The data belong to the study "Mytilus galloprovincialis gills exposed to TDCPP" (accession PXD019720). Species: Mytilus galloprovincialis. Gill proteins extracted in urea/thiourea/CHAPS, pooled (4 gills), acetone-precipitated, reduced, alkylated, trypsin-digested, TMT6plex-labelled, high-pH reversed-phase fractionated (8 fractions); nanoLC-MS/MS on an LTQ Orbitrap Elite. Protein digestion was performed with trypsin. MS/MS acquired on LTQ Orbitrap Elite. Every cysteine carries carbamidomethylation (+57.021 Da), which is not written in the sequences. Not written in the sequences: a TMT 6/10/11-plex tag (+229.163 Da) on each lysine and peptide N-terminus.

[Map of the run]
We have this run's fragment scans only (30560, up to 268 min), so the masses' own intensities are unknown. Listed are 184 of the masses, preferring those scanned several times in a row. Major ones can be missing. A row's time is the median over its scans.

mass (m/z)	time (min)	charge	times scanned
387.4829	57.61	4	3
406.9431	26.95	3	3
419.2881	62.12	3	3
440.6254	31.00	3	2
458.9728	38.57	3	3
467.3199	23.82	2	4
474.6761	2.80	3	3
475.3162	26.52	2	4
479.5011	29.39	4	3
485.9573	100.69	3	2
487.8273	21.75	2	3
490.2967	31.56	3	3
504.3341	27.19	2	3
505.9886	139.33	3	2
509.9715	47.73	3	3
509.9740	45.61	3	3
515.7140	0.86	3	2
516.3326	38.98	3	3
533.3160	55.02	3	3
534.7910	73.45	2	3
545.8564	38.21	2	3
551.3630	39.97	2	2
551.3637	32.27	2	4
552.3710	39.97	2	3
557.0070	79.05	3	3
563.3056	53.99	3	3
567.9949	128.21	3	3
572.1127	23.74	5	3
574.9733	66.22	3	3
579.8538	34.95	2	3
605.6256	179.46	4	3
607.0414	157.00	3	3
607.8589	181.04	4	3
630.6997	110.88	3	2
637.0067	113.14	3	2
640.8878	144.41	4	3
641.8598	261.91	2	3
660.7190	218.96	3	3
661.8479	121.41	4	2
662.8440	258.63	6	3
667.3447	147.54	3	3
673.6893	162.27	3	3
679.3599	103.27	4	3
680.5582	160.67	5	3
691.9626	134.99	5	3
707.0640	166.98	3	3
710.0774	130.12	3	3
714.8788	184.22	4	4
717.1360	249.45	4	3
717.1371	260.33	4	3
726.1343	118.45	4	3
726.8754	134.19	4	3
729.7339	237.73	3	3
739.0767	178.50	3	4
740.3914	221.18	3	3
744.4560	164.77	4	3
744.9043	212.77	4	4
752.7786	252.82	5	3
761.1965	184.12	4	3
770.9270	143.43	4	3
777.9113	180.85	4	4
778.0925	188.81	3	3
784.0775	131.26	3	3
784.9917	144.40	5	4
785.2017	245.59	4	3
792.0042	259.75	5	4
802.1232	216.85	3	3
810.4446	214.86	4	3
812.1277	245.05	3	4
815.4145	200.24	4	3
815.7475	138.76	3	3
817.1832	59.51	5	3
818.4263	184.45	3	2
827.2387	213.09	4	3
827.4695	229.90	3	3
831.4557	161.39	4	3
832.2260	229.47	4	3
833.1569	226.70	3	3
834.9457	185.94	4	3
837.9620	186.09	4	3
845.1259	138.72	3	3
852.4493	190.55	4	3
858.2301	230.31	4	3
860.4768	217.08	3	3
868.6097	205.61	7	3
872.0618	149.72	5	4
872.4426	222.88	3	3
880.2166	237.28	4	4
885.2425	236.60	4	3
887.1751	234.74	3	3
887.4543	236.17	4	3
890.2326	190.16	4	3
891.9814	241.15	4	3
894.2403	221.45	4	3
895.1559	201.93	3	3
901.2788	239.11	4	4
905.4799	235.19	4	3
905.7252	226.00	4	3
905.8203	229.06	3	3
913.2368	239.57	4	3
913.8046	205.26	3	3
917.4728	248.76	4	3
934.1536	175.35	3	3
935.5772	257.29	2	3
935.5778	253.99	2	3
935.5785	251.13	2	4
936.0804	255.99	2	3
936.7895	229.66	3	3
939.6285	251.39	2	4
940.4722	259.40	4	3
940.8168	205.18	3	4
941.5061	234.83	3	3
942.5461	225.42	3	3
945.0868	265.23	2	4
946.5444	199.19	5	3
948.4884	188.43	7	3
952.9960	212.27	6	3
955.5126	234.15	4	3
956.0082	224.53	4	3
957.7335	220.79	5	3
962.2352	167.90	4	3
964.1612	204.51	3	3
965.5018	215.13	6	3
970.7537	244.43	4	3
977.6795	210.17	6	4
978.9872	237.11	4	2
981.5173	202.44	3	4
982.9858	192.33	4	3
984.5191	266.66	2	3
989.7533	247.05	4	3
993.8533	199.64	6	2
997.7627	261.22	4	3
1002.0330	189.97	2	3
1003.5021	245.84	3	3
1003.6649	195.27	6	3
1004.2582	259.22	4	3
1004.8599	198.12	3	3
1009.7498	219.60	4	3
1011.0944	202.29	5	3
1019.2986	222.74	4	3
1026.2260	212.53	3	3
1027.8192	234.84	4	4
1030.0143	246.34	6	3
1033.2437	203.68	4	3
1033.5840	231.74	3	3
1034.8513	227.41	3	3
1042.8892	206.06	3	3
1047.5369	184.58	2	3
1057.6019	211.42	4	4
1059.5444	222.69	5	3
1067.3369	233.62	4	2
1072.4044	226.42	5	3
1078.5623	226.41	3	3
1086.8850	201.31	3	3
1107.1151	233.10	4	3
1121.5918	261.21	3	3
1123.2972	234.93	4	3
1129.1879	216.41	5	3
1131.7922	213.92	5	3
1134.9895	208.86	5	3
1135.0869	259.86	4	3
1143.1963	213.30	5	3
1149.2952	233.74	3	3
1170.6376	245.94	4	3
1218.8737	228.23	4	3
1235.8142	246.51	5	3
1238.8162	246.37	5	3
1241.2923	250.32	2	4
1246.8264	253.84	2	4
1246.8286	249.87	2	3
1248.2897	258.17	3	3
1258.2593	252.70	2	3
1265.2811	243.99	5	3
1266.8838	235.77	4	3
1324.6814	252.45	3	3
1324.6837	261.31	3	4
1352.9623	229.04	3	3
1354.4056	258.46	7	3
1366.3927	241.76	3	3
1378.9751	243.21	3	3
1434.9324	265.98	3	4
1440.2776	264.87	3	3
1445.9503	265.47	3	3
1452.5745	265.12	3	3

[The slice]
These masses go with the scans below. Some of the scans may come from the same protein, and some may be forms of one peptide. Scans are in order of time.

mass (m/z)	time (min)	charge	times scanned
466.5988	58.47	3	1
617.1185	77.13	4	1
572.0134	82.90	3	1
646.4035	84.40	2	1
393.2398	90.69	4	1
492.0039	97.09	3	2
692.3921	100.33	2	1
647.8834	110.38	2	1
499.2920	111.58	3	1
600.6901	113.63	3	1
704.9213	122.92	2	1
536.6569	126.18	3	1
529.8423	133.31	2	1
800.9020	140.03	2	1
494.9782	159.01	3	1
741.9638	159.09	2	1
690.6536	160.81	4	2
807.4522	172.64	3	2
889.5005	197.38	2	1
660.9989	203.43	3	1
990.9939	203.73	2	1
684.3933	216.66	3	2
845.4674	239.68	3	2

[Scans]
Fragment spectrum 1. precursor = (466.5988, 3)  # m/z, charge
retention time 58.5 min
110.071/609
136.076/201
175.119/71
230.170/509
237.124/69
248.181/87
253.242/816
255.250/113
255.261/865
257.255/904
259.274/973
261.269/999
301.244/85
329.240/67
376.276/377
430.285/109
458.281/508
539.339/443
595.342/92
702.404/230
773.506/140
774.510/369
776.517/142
Candidate: VEHTYYK, 0.95
Interpreted peaks: 110.071 imm. H; 136.076 imm. Y; 230.170 whole tag; 301.244 a_1; 329.240 b_1; 376.276 y_1; 430.285 a_2; 458.281 b_2; 539.339 y_2; 595.342 b_3; 702.404 y_3

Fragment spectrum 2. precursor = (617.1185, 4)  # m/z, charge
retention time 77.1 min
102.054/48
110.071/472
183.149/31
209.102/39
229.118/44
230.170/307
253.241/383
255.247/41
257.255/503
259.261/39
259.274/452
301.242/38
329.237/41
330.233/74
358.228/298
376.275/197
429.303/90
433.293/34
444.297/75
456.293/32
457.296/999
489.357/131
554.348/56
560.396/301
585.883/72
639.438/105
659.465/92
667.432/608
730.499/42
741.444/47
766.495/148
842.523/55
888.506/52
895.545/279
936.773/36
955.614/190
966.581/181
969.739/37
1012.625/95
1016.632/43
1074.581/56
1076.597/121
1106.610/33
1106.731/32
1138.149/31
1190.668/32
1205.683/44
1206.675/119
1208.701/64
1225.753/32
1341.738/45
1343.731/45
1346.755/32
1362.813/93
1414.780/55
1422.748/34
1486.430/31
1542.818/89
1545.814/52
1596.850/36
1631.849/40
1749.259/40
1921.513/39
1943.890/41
Candidate: QVPLVEAHHNRPQAVALK, 0.99
Interpreted peaks: 102.054 imm. E; 110.071 imm. H; 209.102 int. AH; 229.118 int. VE; 230.170 whole tag; 330.233 y_4²⁺; 358.228 b_1; 376.275 y_1; 429.303 a_2; 457.296 b_2; 489.357 y_2; 554.348 b_3; 560.396 y_3; 639.438 a_4; 659.465 y_4; 667.432 b_4; 730.499 y_5; 766.495 b_5; 895.545 b_6; 955.614 y_7; 966.581 b_7; 1225.753 y_9; 1362.813 y_10

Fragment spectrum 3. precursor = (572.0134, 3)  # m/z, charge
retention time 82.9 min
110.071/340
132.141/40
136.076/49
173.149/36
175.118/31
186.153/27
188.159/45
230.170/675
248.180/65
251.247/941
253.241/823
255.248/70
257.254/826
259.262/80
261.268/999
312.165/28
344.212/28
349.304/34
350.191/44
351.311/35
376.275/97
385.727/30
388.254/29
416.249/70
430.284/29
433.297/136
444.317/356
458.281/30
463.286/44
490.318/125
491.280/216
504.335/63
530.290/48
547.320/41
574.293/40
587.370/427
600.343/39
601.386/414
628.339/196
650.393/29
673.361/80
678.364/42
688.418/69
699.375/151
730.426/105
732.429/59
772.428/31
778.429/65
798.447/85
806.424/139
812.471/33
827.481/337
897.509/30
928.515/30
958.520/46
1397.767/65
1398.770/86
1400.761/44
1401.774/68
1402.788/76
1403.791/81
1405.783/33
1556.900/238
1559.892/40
Candidate: WNKPEPAGK, 0.90
Interpreted peaks: 230.170 whole tag; 376.275 y_1; 388.254 a_1; 416.249 b_1; 433.297 y_2; 504.335 y_3; 530.290 b_2; 601.386 y_4; 730.426 y_5; 827.481 y_6
Probable co-eluting peptide: NFHAVVQTPGGK, 3+, precursor 571.67. Ions: 490.318 y_3; 491.280 b_2; 587.370 y_4; 628.339 b_3; 688.418 y_5; 699.375 b_4; 798.447 b_5; 897.509 b_6

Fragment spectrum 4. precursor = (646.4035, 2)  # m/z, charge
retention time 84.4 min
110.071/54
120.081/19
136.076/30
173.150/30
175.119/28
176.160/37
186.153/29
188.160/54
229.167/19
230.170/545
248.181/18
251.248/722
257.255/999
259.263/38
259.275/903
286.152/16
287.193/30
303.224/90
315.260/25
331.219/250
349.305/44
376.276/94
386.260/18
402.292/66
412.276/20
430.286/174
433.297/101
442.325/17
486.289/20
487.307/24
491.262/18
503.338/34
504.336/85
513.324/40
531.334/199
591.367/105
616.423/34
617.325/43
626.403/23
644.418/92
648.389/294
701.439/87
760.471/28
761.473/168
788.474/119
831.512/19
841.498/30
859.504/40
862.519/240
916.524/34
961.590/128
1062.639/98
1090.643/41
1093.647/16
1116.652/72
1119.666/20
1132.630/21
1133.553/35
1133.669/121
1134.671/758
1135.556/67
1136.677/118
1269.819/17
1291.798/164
Candidate: TVTIGSAGK, 0.99
Interpreted peaks: 230.170 whole tag; 303.224 a_1; 331.219 b_1; 376.276 y_1; 402.292 a_2; 412.276 b_2-H2O; 430.286 b_2; 433.297 y_2; 487.307 y_3-NH3; 503.338 a_3; 504.336 y_3; 513.324 b_3-H2O; 531.334 b_3; 591.367 y_4; 616.423 a_4; 626.403 b_4-H2O; 644.418 b_4; 648.389 y_5; 701.439 b_5; 761.473 y_6; 788.474 b_6; 831.512 a_7; 841.498 b_7-H2O; 859.504 b_7; 862.519 y_7; 916.524 b_8; 961.590 y_8; 1291.798 parent

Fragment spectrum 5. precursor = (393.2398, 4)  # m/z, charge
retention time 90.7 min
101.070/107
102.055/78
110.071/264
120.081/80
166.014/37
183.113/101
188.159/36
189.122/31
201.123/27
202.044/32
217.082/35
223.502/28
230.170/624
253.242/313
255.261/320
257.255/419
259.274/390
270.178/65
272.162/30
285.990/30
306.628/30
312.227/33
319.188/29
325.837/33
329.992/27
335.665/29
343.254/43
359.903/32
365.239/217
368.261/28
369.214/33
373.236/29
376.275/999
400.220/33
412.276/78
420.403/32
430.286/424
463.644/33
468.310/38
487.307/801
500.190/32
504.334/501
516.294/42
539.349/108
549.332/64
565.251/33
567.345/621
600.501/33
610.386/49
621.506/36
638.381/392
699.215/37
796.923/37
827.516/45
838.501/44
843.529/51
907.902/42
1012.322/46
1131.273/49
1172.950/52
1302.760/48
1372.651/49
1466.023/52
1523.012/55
Candidate: LSHALSEVQK, 0.99
Interpreted peaks: 101.070 imm. Q; 102.055 imm. E; 110.071 imm. H; 183.113 int. LS-H2O; 201.123 int. LS; 217.082 int. SE; 230.170 whole tag; 272.162 int. ALS; 343.254 b_1; 376.275 y_1; 412.276 b_2-H2O; 430.286 b_2; 487.307 y_2-NH3; 504.334 y_2; 539.349 a_3; 549.332 b_3-H2O; 567.345 b_3; 610.386 a_4; 638.381 b_4; 838.501 b_6

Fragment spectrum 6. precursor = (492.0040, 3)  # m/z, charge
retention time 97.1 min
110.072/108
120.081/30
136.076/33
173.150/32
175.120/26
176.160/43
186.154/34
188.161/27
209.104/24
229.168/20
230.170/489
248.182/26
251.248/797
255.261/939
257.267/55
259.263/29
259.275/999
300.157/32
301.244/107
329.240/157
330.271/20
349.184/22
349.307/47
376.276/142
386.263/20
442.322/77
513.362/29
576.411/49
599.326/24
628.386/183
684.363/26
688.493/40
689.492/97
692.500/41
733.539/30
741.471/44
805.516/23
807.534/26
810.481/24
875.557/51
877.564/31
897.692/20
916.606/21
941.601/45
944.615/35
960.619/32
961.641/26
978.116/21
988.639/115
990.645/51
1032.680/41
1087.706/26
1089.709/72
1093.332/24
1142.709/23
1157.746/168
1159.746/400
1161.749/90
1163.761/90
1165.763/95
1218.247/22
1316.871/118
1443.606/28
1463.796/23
Candidate: VIADIKK, 0.85; VLADIKK, 0.05
I/L variants: identical fragment masses.
Interpreted peaks for the leading candidate: 230.170 whole tag; 301.244 a_1; 329.240 b_1; 376.276 y_1; 442.322 b_2; 513.362 b_3; 628.386 b_4; 733.539 y_2; 741.471 b_5; 944.615 y_4-NH3; 961.641 y_4; 1032.680 y_5

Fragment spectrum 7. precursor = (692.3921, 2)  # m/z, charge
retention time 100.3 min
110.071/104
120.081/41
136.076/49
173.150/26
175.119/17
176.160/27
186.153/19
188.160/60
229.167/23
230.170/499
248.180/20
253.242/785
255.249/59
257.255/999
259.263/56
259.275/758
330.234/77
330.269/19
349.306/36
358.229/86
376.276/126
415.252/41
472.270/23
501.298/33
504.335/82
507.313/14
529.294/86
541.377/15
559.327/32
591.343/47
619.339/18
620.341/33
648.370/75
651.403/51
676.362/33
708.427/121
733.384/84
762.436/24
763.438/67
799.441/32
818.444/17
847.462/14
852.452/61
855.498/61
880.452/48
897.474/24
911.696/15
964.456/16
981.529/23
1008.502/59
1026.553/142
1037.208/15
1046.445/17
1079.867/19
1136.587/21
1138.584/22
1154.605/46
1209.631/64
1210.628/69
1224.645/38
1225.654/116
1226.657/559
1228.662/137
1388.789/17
Candidate: QGNFGFQK, 0.99
Interpreted peaks: 120.081 imm. F; 230.170 whole tag; 330.234 a_1; 358.229 b_1; 376.276 y_1; 415.252 b_2; 501.298 a_3; 504.335 y_2; 529.294 b_3; 648.370 a_4; 651.403 y_3; 676.362 b_4; 708.427 y_4; 733.384 b_5; 852.452 a_6; 855.498 y_5; 880.452 b_6; 1008.502 b_7; 1026.553 y_7

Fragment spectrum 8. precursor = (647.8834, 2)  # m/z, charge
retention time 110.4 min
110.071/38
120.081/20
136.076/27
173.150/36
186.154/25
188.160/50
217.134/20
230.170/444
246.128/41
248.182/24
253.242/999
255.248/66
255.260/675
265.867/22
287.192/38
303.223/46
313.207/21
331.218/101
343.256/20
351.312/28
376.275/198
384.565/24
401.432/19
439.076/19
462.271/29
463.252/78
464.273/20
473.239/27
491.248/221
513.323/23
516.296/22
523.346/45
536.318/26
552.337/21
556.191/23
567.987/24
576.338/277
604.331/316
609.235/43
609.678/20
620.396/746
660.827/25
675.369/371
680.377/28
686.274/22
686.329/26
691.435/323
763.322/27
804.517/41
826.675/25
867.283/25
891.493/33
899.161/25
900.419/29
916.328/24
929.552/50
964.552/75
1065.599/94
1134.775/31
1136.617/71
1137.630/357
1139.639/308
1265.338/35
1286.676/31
Candidate: TCIAPFK, 0.99
Interpreted peaks: 120.081 imm. F; 230.170 whole tag; 303.223 a_1; 331.218 b_1; 376.275 y_1; 463.252 a_2; 473.239 b_2-H2O; 491.248 b_2; 523.346 y_2; 576.338 a_3; 604.331 b_3; 620.396 y_3; 675.369 b_4; 691.435 y_4; 804.517 y_5; 964.552 y_6

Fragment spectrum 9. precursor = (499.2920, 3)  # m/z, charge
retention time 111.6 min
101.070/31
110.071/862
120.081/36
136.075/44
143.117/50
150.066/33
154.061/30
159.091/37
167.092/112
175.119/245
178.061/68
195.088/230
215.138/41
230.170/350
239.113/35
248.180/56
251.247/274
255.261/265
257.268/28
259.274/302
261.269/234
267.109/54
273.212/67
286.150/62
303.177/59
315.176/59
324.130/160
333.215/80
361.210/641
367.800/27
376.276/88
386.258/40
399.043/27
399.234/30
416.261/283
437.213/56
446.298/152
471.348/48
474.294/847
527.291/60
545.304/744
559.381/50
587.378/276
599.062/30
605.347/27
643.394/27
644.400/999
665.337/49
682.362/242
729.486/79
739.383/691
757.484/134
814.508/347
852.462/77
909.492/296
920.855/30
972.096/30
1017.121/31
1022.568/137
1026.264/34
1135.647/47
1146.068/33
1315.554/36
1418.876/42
Candidate: MIIGIGHELQR, 0.99
Interpreted peaks: 101.070 imm. Q; 110.071 imm. H; 167.092 int. GH-CO; 175.119 y_1; 195.088 int. GH; 230.170 whole tag; 239.113 int. HE-CO; 267.109 int. HE; 286.150 y_2-NH3; 303.177 y_2; 324.130 int. GHE; 333.215 a_1; 361.210 b_1; 399.234 y_3-NH3; 416.261 y_3; 437.213 int. IGHE; 446.298 a_2; 474.294 b_2; 527.291 y_4-H2O; 545.304 y_4; 559.381 a_3; 587.378 b_3; 644.400 b_4; 665.337 y_5-NH3; 682.362 y_5; 729.486 a_5; 739.383 y_6; 757.484 b_5; 814.508 b_6; 852.462 y_7; 909.492 y_8; 1022.568 y_9; 1135.647 y_10

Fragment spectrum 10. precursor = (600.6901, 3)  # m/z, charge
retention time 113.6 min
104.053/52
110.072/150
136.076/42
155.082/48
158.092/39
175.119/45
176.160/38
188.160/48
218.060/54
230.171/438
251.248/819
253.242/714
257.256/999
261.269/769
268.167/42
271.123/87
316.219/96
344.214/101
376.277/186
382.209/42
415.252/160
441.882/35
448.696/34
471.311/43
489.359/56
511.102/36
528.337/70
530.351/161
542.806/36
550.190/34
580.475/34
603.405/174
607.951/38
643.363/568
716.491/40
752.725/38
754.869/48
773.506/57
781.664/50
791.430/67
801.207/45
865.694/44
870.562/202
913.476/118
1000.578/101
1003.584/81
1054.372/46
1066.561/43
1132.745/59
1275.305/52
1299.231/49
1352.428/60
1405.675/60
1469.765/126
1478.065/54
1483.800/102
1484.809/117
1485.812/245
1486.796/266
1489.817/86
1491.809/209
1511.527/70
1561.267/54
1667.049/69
Candidate: NALDMRPGINIK, 0.99
Interpreted peaks: 104.053 imm. M; 230.171 whole tag; 268.167 int. PGI; 316.219 a_1; 344.214 b_1; 376.277 y_1; 382.209 int. PGIN; 415.252 b_2; 489.359 y_2; 528.337 b_3; 603.405 y_3; 643.363 b_4; 716.491 y_4; 773.506 y_5; 870.562 y_6; 913.476 b_6-NH3; 1066.561 b_8-H2O

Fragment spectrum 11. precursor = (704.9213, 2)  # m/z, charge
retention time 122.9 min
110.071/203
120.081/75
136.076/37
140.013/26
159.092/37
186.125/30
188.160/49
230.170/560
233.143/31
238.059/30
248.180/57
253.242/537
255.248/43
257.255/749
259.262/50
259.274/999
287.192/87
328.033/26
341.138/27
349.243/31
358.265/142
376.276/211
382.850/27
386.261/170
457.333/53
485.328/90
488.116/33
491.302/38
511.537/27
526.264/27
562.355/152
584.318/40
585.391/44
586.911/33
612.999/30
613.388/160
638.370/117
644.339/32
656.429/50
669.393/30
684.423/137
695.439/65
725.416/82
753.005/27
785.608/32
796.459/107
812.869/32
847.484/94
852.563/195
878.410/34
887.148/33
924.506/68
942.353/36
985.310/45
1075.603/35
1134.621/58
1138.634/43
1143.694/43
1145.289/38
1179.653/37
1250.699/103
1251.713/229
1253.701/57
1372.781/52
Candidate: GVVQAYWK, 0.99
Interpreted peaks: 136.076 imm. Y; 159.092 imm. W; 230.170 whole tag; 287.192 b_1; 358.265 a_2; 376.276 y_1; 386.261 b_2; 457.333 a_3; 485.328 b_3; 562.355 y_2; 585.391 a_4; 613.388 b_4; 656.429 a_5; 684.423 b_5; 725.416 y_3; 796.459 y_4; 847.484 b_6; 924.506 y_5

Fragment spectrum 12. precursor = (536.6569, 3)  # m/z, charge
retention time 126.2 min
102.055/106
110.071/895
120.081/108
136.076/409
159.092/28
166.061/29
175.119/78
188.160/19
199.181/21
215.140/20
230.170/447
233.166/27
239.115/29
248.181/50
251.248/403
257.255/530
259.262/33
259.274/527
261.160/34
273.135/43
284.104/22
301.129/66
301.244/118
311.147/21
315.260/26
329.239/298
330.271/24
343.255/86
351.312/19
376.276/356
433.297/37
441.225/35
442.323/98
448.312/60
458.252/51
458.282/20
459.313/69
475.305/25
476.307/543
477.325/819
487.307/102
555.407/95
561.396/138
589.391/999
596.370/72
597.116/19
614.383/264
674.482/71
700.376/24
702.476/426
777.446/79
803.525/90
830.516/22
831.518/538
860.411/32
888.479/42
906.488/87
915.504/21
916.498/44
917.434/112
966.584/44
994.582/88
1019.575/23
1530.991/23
Candidate: VFLIEYHTK, 0.99
Interpreted peaks: 102.055 imm. E; 110.071 imm. H; 120.081 imm. F; 136.076 imm. Y; 230.170 whole tag; 233.166 int. FL-CO; 239.115 int. HT; 261.160 int. FL; 273.135 int. YH-CO; 301.129 int. YH; 301.244 a_1; 329.239 b_1; 376.276 y_1; 448.312 a_2; 459.313 y_2-H2O; 476.307 b_2; 477.325 y_2; 561.396 a_3; 589.391 b_3; 596.370 y_3-H2O; 614.383 y_3; 674.482 a_4; 702.476 b_4; 777.446 y_4; 803.525 a_5; 831.518 b_5; 888.479 y_5-H2O; 906.488 y_5; 966.584 a_6; 994.582 b_6; 1019.575 y_6

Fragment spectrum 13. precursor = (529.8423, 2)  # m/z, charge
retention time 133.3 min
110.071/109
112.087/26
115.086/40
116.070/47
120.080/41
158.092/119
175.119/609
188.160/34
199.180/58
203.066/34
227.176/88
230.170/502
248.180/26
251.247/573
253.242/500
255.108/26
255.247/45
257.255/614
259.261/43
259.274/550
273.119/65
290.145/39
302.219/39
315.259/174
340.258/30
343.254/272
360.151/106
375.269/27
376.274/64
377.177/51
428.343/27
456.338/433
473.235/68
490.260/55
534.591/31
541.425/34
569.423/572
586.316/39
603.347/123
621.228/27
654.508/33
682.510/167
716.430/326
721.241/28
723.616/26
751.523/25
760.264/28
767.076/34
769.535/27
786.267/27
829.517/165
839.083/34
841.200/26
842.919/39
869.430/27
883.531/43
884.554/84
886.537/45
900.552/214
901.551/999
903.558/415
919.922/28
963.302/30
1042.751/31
Candidate: LILLSDR, 0.99
Interpreted peaks: 112.087 imm. R-NH3; 158.092 y_1-NH3; 175.119 y_1; 230.170 whole tag; 273.119 y_2-NH3; 290.145 y_2; 315.259 a_1; 340.258 int. ILL; 343.254 b_1; 360.151 y_3-NH3; 377.177 y_3; 428.343 a_2; 456.338 b_2; 473.235 y_4-NH3; 490.260 y_4; 541.425 a_3; 569.423 b_3; 586.316 y_5-NH3; 603.347 y_5; 654.508 a_4; 682.510 b_4; 716.430 y_6; 751.523 b_5-H2O; 769.535 b_5

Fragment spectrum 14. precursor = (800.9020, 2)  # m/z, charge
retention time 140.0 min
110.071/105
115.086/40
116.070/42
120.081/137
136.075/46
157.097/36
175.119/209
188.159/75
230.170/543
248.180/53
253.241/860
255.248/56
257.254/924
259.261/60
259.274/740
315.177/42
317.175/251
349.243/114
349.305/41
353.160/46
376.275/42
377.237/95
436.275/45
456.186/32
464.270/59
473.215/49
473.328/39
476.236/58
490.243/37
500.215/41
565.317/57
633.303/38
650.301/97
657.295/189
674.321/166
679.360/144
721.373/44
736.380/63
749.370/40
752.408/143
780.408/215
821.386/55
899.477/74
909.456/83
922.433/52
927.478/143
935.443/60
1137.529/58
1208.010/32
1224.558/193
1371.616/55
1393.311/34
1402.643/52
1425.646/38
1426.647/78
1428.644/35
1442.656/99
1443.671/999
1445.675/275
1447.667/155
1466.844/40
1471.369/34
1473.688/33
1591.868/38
Candidate: FSTNTFPSWER, 0.99
Interpreted peaks: 120.081 imm. F; 175.119 y_1; 230.170 whole tag; 349.243 a_1; 377.237 b_1; 436.275 a_2; 464.270 b_2; 473.215 y_3-NH3; 490.243 y_3; 500.215 int. PSWE; 565.317 b_3; 657.295 y_5-NH3; 674.321 y_5; 679.360 b_4; 752.408 a_5; 780.408 b_5; 821.386 y_6; 899.477 a_6; 922.433 y_7; 927.478 b_6; 1137.529 y_9; 1224.558 y_10

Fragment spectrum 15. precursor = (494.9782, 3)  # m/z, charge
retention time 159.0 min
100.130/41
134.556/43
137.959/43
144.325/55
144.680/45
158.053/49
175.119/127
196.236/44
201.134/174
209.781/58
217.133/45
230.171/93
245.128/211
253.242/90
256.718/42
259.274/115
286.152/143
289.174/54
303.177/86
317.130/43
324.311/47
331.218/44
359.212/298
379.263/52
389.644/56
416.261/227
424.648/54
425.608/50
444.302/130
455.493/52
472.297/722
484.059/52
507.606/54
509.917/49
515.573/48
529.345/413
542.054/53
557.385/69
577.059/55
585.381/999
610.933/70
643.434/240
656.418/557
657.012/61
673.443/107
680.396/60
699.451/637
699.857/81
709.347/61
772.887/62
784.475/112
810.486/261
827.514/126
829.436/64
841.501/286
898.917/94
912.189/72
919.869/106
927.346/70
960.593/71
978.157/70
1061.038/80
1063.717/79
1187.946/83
Candidate: ELLAQGLLLQR, 0.99
Interpreted peaks: 175.119 y_1; 230.171 whole tag; 286.152 y_2-NH3; 303.177 y_2; 331.218 a_1; 359.212 b_1; 416.261 y_3; 444.302 a_2; 472.297 b_2; 529.345 y_4; 557.385 a_3; 585.381 b_3; 656.418 b_4; 699.451 y_6; 784.475 b_5; 810.486 y_7-NH3; 827.514 y_7; 841.501 b_6

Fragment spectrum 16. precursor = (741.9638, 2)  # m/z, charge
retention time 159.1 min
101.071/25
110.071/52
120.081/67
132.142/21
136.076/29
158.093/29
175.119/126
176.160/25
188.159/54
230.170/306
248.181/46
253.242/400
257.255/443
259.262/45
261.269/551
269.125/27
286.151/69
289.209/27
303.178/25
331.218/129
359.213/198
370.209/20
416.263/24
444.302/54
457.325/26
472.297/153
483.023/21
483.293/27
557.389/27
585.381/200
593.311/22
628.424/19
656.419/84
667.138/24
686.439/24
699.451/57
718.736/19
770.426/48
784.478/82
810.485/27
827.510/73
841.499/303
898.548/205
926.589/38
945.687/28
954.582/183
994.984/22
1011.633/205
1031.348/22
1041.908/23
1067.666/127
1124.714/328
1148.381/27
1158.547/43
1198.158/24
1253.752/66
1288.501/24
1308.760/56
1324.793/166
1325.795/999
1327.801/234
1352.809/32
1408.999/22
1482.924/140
Same neutral mass as scan 15, at another charge and at about the same time. Shared peaks include that scan's b_4, b_5, b_6, y_1, y_2, y_3, y_6 and y_7.
Candidate: ELLAQGLLLQR, 0.99
Interpreted peaks: 101.071 imm. Q; 158.093 y_1-NH3; 175.119 y_1; 230.170 whole tag; 286.151 y_2-NH3; 303.178 y_2; 331.218 a_1; 359.213 b_1; 370.209 int. LAQG; 416.263 y_3; 444.302 a_2; 472.297 b_2; 557.389 a_3; 585.381 b_3; 628.424 a_4; 656.419 b_4; 699.451 y_6; 784.478 b_5; 810.485 y_7-NH3; 827.510 y_7; 841.499 b_6; 898.548 y_8; 926.589 a_7; 954.582 b_7; 1011.633 y_9; 1067.666 b_8; 1124.714 y_10; 1482.924 parent

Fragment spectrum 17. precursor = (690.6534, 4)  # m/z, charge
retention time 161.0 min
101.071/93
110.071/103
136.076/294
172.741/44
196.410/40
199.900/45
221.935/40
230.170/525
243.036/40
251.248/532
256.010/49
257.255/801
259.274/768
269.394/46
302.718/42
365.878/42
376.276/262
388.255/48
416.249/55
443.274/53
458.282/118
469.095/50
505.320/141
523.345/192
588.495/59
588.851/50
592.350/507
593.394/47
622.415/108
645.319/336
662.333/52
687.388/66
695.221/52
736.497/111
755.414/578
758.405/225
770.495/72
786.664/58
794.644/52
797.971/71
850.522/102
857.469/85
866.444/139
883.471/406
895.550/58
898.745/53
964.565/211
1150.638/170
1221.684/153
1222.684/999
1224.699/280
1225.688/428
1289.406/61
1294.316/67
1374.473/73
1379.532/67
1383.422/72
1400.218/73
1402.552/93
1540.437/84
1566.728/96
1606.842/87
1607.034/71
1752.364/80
Candidate: LDTQHKDLIAVAIQYSEK, 0.90
Interpreted peaks: 101.071 imm. Q; 110.071 imm. H; 136.076 imm. Y; 230.170 whole tag; 376.276 y_1; 458.282 b_2; 505.320 y_2; 592.350 y_3; 687.388 b_4; 755.414 y_4; 866.444 y_5-NH3; 883.471 y_5

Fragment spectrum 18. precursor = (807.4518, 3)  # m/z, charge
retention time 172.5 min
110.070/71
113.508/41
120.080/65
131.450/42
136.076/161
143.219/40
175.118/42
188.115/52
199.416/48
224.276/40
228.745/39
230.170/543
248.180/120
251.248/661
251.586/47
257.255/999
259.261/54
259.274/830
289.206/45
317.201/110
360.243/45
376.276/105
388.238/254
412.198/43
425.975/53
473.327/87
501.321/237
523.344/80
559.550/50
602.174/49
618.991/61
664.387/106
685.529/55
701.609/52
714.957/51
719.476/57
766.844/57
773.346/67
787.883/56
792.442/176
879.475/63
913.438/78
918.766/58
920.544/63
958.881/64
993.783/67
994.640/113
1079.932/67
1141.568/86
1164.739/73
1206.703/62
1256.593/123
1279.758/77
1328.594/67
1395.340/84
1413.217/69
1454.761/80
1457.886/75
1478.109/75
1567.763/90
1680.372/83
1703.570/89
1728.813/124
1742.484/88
Candidate: SALYQSFDDAVNKFK, 0.99
Interpreted peaks: 120.080 imm. F; 136.076 imm. Y; 230.170 whole tag; 289.206 a_1; 317.201 b_1; 360.243 a_2; 376.276 y_1; 388.238 b_2; 473.327 a_3; 501.321 b_3; 523.344 y_2; 664.387 b_4; 792.442 b_5; 879.475 b_6; 994.640 y_4; 1141.568 b_8; 1164.739 y_6; 1256.593 b_9

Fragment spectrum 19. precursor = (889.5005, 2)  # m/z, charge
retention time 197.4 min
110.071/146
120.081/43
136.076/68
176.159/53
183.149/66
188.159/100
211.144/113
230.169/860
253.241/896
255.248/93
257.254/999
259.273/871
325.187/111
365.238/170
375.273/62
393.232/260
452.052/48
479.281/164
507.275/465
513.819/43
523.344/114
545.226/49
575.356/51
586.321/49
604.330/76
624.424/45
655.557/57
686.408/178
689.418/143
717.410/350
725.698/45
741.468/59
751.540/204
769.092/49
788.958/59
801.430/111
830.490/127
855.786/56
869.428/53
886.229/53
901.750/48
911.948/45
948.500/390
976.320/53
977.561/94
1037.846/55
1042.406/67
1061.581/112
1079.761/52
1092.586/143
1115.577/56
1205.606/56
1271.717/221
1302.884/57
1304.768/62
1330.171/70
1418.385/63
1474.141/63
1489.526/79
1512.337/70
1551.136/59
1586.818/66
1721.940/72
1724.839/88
Candidate: YNPLIFDYFK, 0.99
Interpreted peaks: 120.081 imm. F; 136.076 imm. Y; 230.169 whole tag; 325.187 int. NPL; 365.238 a_1; 393.232 b_1; 479.281 a_2; 507.275 b_2; 523.344 y_2; 586.321 b_3-H2O; 604.330 b_3; 686.408 y_3; 689.418 a_4; 717.410 b_4; 801.430 y_4; 830.490 b_5; 948.500 y_5; 977.561 b_6; 1061.581 y_6; 1092.586 b_7; 1271.717 y_8

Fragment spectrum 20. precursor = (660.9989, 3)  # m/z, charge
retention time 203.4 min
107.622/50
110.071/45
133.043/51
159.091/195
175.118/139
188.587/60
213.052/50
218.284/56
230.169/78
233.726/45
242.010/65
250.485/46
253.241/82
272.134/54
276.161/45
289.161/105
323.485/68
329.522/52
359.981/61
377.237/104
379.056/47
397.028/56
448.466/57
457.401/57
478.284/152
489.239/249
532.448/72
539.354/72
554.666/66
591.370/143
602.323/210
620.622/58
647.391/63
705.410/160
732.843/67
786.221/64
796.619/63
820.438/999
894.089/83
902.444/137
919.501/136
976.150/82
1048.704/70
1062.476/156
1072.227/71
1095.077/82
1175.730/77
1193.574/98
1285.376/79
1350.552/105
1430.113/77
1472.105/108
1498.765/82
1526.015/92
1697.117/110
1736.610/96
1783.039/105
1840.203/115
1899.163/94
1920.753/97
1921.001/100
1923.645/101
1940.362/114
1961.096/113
Candidate: FTINDVCNWLAENR, 0.99
Interpreted peaks: 133.043 imm. C(cam); 159.091 imm. W; 175.118 y_1; 230.169 whole tag; 272.134 y_2-NH3; 289.161 y_2; 377.237 b_1; 478.284 b_2; 489.239 y_4; 591.370 b_3; 602.323 y_5; 705.410 b_4; 820.438 b_5; 902.444 y_7; 919.501 b_6; 1062.476 y_8; 1193.574 b_8

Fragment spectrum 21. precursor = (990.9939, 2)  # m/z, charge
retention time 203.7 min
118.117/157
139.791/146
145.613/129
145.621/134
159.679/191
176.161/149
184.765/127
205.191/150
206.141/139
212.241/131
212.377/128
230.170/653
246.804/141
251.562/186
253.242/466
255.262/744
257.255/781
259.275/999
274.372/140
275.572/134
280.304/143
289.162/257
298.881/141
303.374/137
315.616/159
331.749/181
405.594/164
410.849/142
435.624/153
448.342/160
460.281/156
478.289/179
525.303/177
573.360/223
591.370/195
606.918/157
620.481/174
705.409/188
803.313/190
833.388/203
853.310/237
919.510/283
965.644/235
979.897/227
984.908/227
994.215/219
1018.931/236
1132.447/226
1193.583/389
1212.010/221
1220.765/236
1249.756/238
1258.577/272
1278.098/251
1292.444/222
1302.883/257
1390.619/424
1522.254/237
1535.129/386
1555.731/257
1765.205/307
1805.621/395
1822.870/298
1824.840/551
The same neutral mass as scan 20, in a different charge state and at about the same time. The peaks in common include that scan's b_2, b_3, b_4, b_6, b_8 and y_2.
Candidate: FTINDVCNWLAENR, 0.90
Interpreted peaks: 230.170 whole tag; 289.162 y_2; 460.281 b_2-H2O; 478.289 b_2; 573.360 b_3-H2O; 591.370 b_3; 705.409 b_4; 919.510 b_6; 1193.583 b_8; 1390.619 y_11

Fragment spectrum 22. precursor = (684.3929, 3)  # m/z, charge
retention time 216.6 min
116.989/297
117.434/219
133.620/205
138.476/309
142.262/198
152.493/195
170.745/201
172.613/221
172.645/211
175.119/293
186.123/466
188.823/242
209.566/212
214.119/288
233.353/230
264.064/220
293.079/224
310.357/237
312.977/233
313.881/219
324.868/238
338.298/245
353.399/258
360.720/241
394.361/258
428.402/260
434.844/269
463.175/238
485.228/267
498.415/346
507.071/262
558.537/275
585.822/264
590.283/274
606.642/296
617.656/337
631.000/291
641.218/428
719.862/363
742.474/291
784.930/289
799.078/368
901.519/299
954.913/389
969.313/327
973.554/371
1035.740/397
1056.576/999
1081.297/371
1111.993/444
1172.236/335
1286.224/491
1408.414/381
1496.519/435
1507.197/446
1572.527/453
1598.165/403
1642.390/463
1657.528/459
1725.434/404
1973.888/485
Candidate: no peptide assigned

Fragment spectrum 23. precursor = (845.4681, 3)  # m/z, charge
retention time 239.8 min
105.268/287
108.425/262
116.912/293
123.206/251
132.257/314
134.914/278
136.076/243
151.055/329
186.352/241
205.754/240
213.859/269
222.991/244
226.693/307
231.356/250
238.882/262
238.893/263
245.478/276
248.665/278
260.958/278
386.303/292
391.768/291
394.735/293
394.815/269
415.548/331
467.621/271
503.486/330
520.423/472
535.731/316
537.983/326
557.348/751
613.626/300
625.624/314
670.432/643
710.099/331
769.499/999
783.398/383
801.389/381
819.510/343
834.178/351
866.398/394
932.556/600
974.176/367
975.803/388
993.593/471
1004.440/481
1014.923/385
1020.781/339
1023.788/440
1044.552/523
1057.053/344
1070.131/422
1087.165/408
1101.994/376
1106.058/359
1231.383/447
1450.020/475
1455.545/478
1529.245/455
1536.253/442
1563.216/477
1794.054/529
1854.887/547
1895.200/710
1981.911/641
Candidate: VIDIVYPVSAGFEGLVPCLTR, 0.80
Interpreted peaks: 136.076 imm. Y; 557.348 b_3; 670.432 b_4; 769.499 b_5; 932.556 b_6; 1044.552 y_9

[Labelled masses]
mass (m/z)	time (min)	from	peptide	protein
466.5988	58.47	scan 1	VEHTYYK	Eukaryotic translation initiation factor 3 subunit C (A0A8B6D4L3)
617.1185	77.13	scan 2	QVPLVEAHHNRPQAVALK	KH domain-containing, RNA-binding, signal transduction-associated protein 2 (A0A8B6BSC1)
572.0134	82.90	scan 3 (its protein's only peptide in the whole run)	WNKPEPAGK	Glucose-6-phosphate 1-dehydrogenase (A0A8B6F177) (rests on one peptide)
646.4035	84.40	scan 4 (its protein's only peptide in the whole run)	TVTIGSAGK	Kynurenine---oxoglutarate transaminase / cysteine-S-conjugate beta-lyase / glutamine (A0A8B6FHA1) (rests on one peptide)
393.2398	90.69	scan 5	LSHALSEVQK	KH domain-containing, RNA-binding, signal transduction-associated protein 2 (A0A8B6BSC1)
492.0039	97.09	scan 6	VIADIKK	Charged multivesicular body protein 2A (A0A8B6H2P4)
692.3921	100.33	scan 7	QGNFGFQK	Eukaryotic translation initiation factor 3 subunit C (A0A8B6D4L3)
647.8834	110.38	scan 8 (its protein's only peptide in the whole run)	TCIAPFK	Uncharacterized protein (A0A8B6F2W4) (rests on one peptide)
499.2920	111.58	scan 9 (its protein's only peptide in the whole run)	MIIGIGHELQR	Uncharacterized protein (A0A8B6G795) (rests on one peptide)
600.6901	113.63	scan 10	NALDMRPGINIK	glutamate synthase (ferredoxin) (A0A8B6E3G0)
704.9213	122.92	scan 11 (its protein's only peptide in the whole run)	GVVQAYWK	Tripartite motif-containing protein 66 (A0A8B6E4G5) (rests on one peptide)
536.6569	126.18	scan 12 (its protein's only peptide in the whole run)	VFLIEYHTK	Sorting nexin (A0A8B6E5I6) (rests on one peptide)
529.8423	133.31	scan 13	LILLSDR	glutamate synthase (ferredoxin) (A0A8B6E3G0)
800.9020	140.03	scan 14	FSTNTFPSWER	glutamate synthase (ferredoxin) (A0A8B6E3G0)
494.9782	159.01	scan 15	ELLAQGLLLQR	Eukaryotic translation initiation factor 3 subunit C (A0A8B6D4L3)
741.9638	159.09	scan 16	ELLAQGLLLQR	Eukaryotic translation initiation factor 3 subunit C (A0A8B6D4L3)
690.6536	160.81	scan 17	LDTQHKDLIAVAIQYSEK	Dolichyl-diphosphooligosaccharide--protein glycosyltransferase subunit 1 (A0A8B6DCU4)
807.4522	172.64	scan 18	SALYQSFDDAVNKFK	Dolichyl-diphosphooligosaccharide--protein glycosyltransferase subunit 1 (A0A8B6DCU4)
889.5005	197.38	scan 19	YNPLIFDYFK	glutamate synthase (ferredoxin) (A0A8B6E3G0)
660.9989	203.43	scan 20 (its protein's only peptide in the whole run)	FTINDVCNWLAENR	SAM domain-containing protein (A0A8B6DPV0) (rests on one peptide)
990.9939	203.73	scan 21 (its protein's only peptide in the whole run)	FTINDVCNWLAENR	SAM domain-containing protein (A0A8B6DPV0) (rests on one peptide)
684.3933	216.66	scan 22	unlabelled	-
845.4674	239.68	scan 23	VIDIVYPVSAGFEGLVPCLTR (uncertain)	glutamate synthase (ferredoxin) (A0A8B6E3G0), if the peptide is right

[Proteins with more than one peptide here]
- Scans 1, 7, 15 and 16: 3 peptides of Eukaryotic translation initiation factor 3 subunit C (MGAL_10B020145, A0A8B6D4L3). These scans cover residues 480-486, 601-611 and 835-842 of its 907 residues.
- Scans 2 and 5: 2 peptides of KH domain-containing, RNA-binding, signal transduction-associated protein 2 (MGAL_10B024109, A0A8B6BSC1). These scans cover residues 99-116 and 200-209 of its 411 residues.
- Scans 10, 13, 14 and 19: 4 peptides of glutamate synthase (ferredoxin) (MGAL_10B086331, A0A8B6E3G0). These scans cover residues 233-243, 564-573, 678-684 and 1270-1281 of its 1465 residues. Scan 23 may belong here too.
- Scans 17 and 18: 2 peptides of Dolichyl-diphosphooligosaccharide--protein glycosyltransferase subunit 1 (MGAL_10B066712, A0A8B6DCU4). These scans cover residues 186-200 and 250-267 of its 303 residues.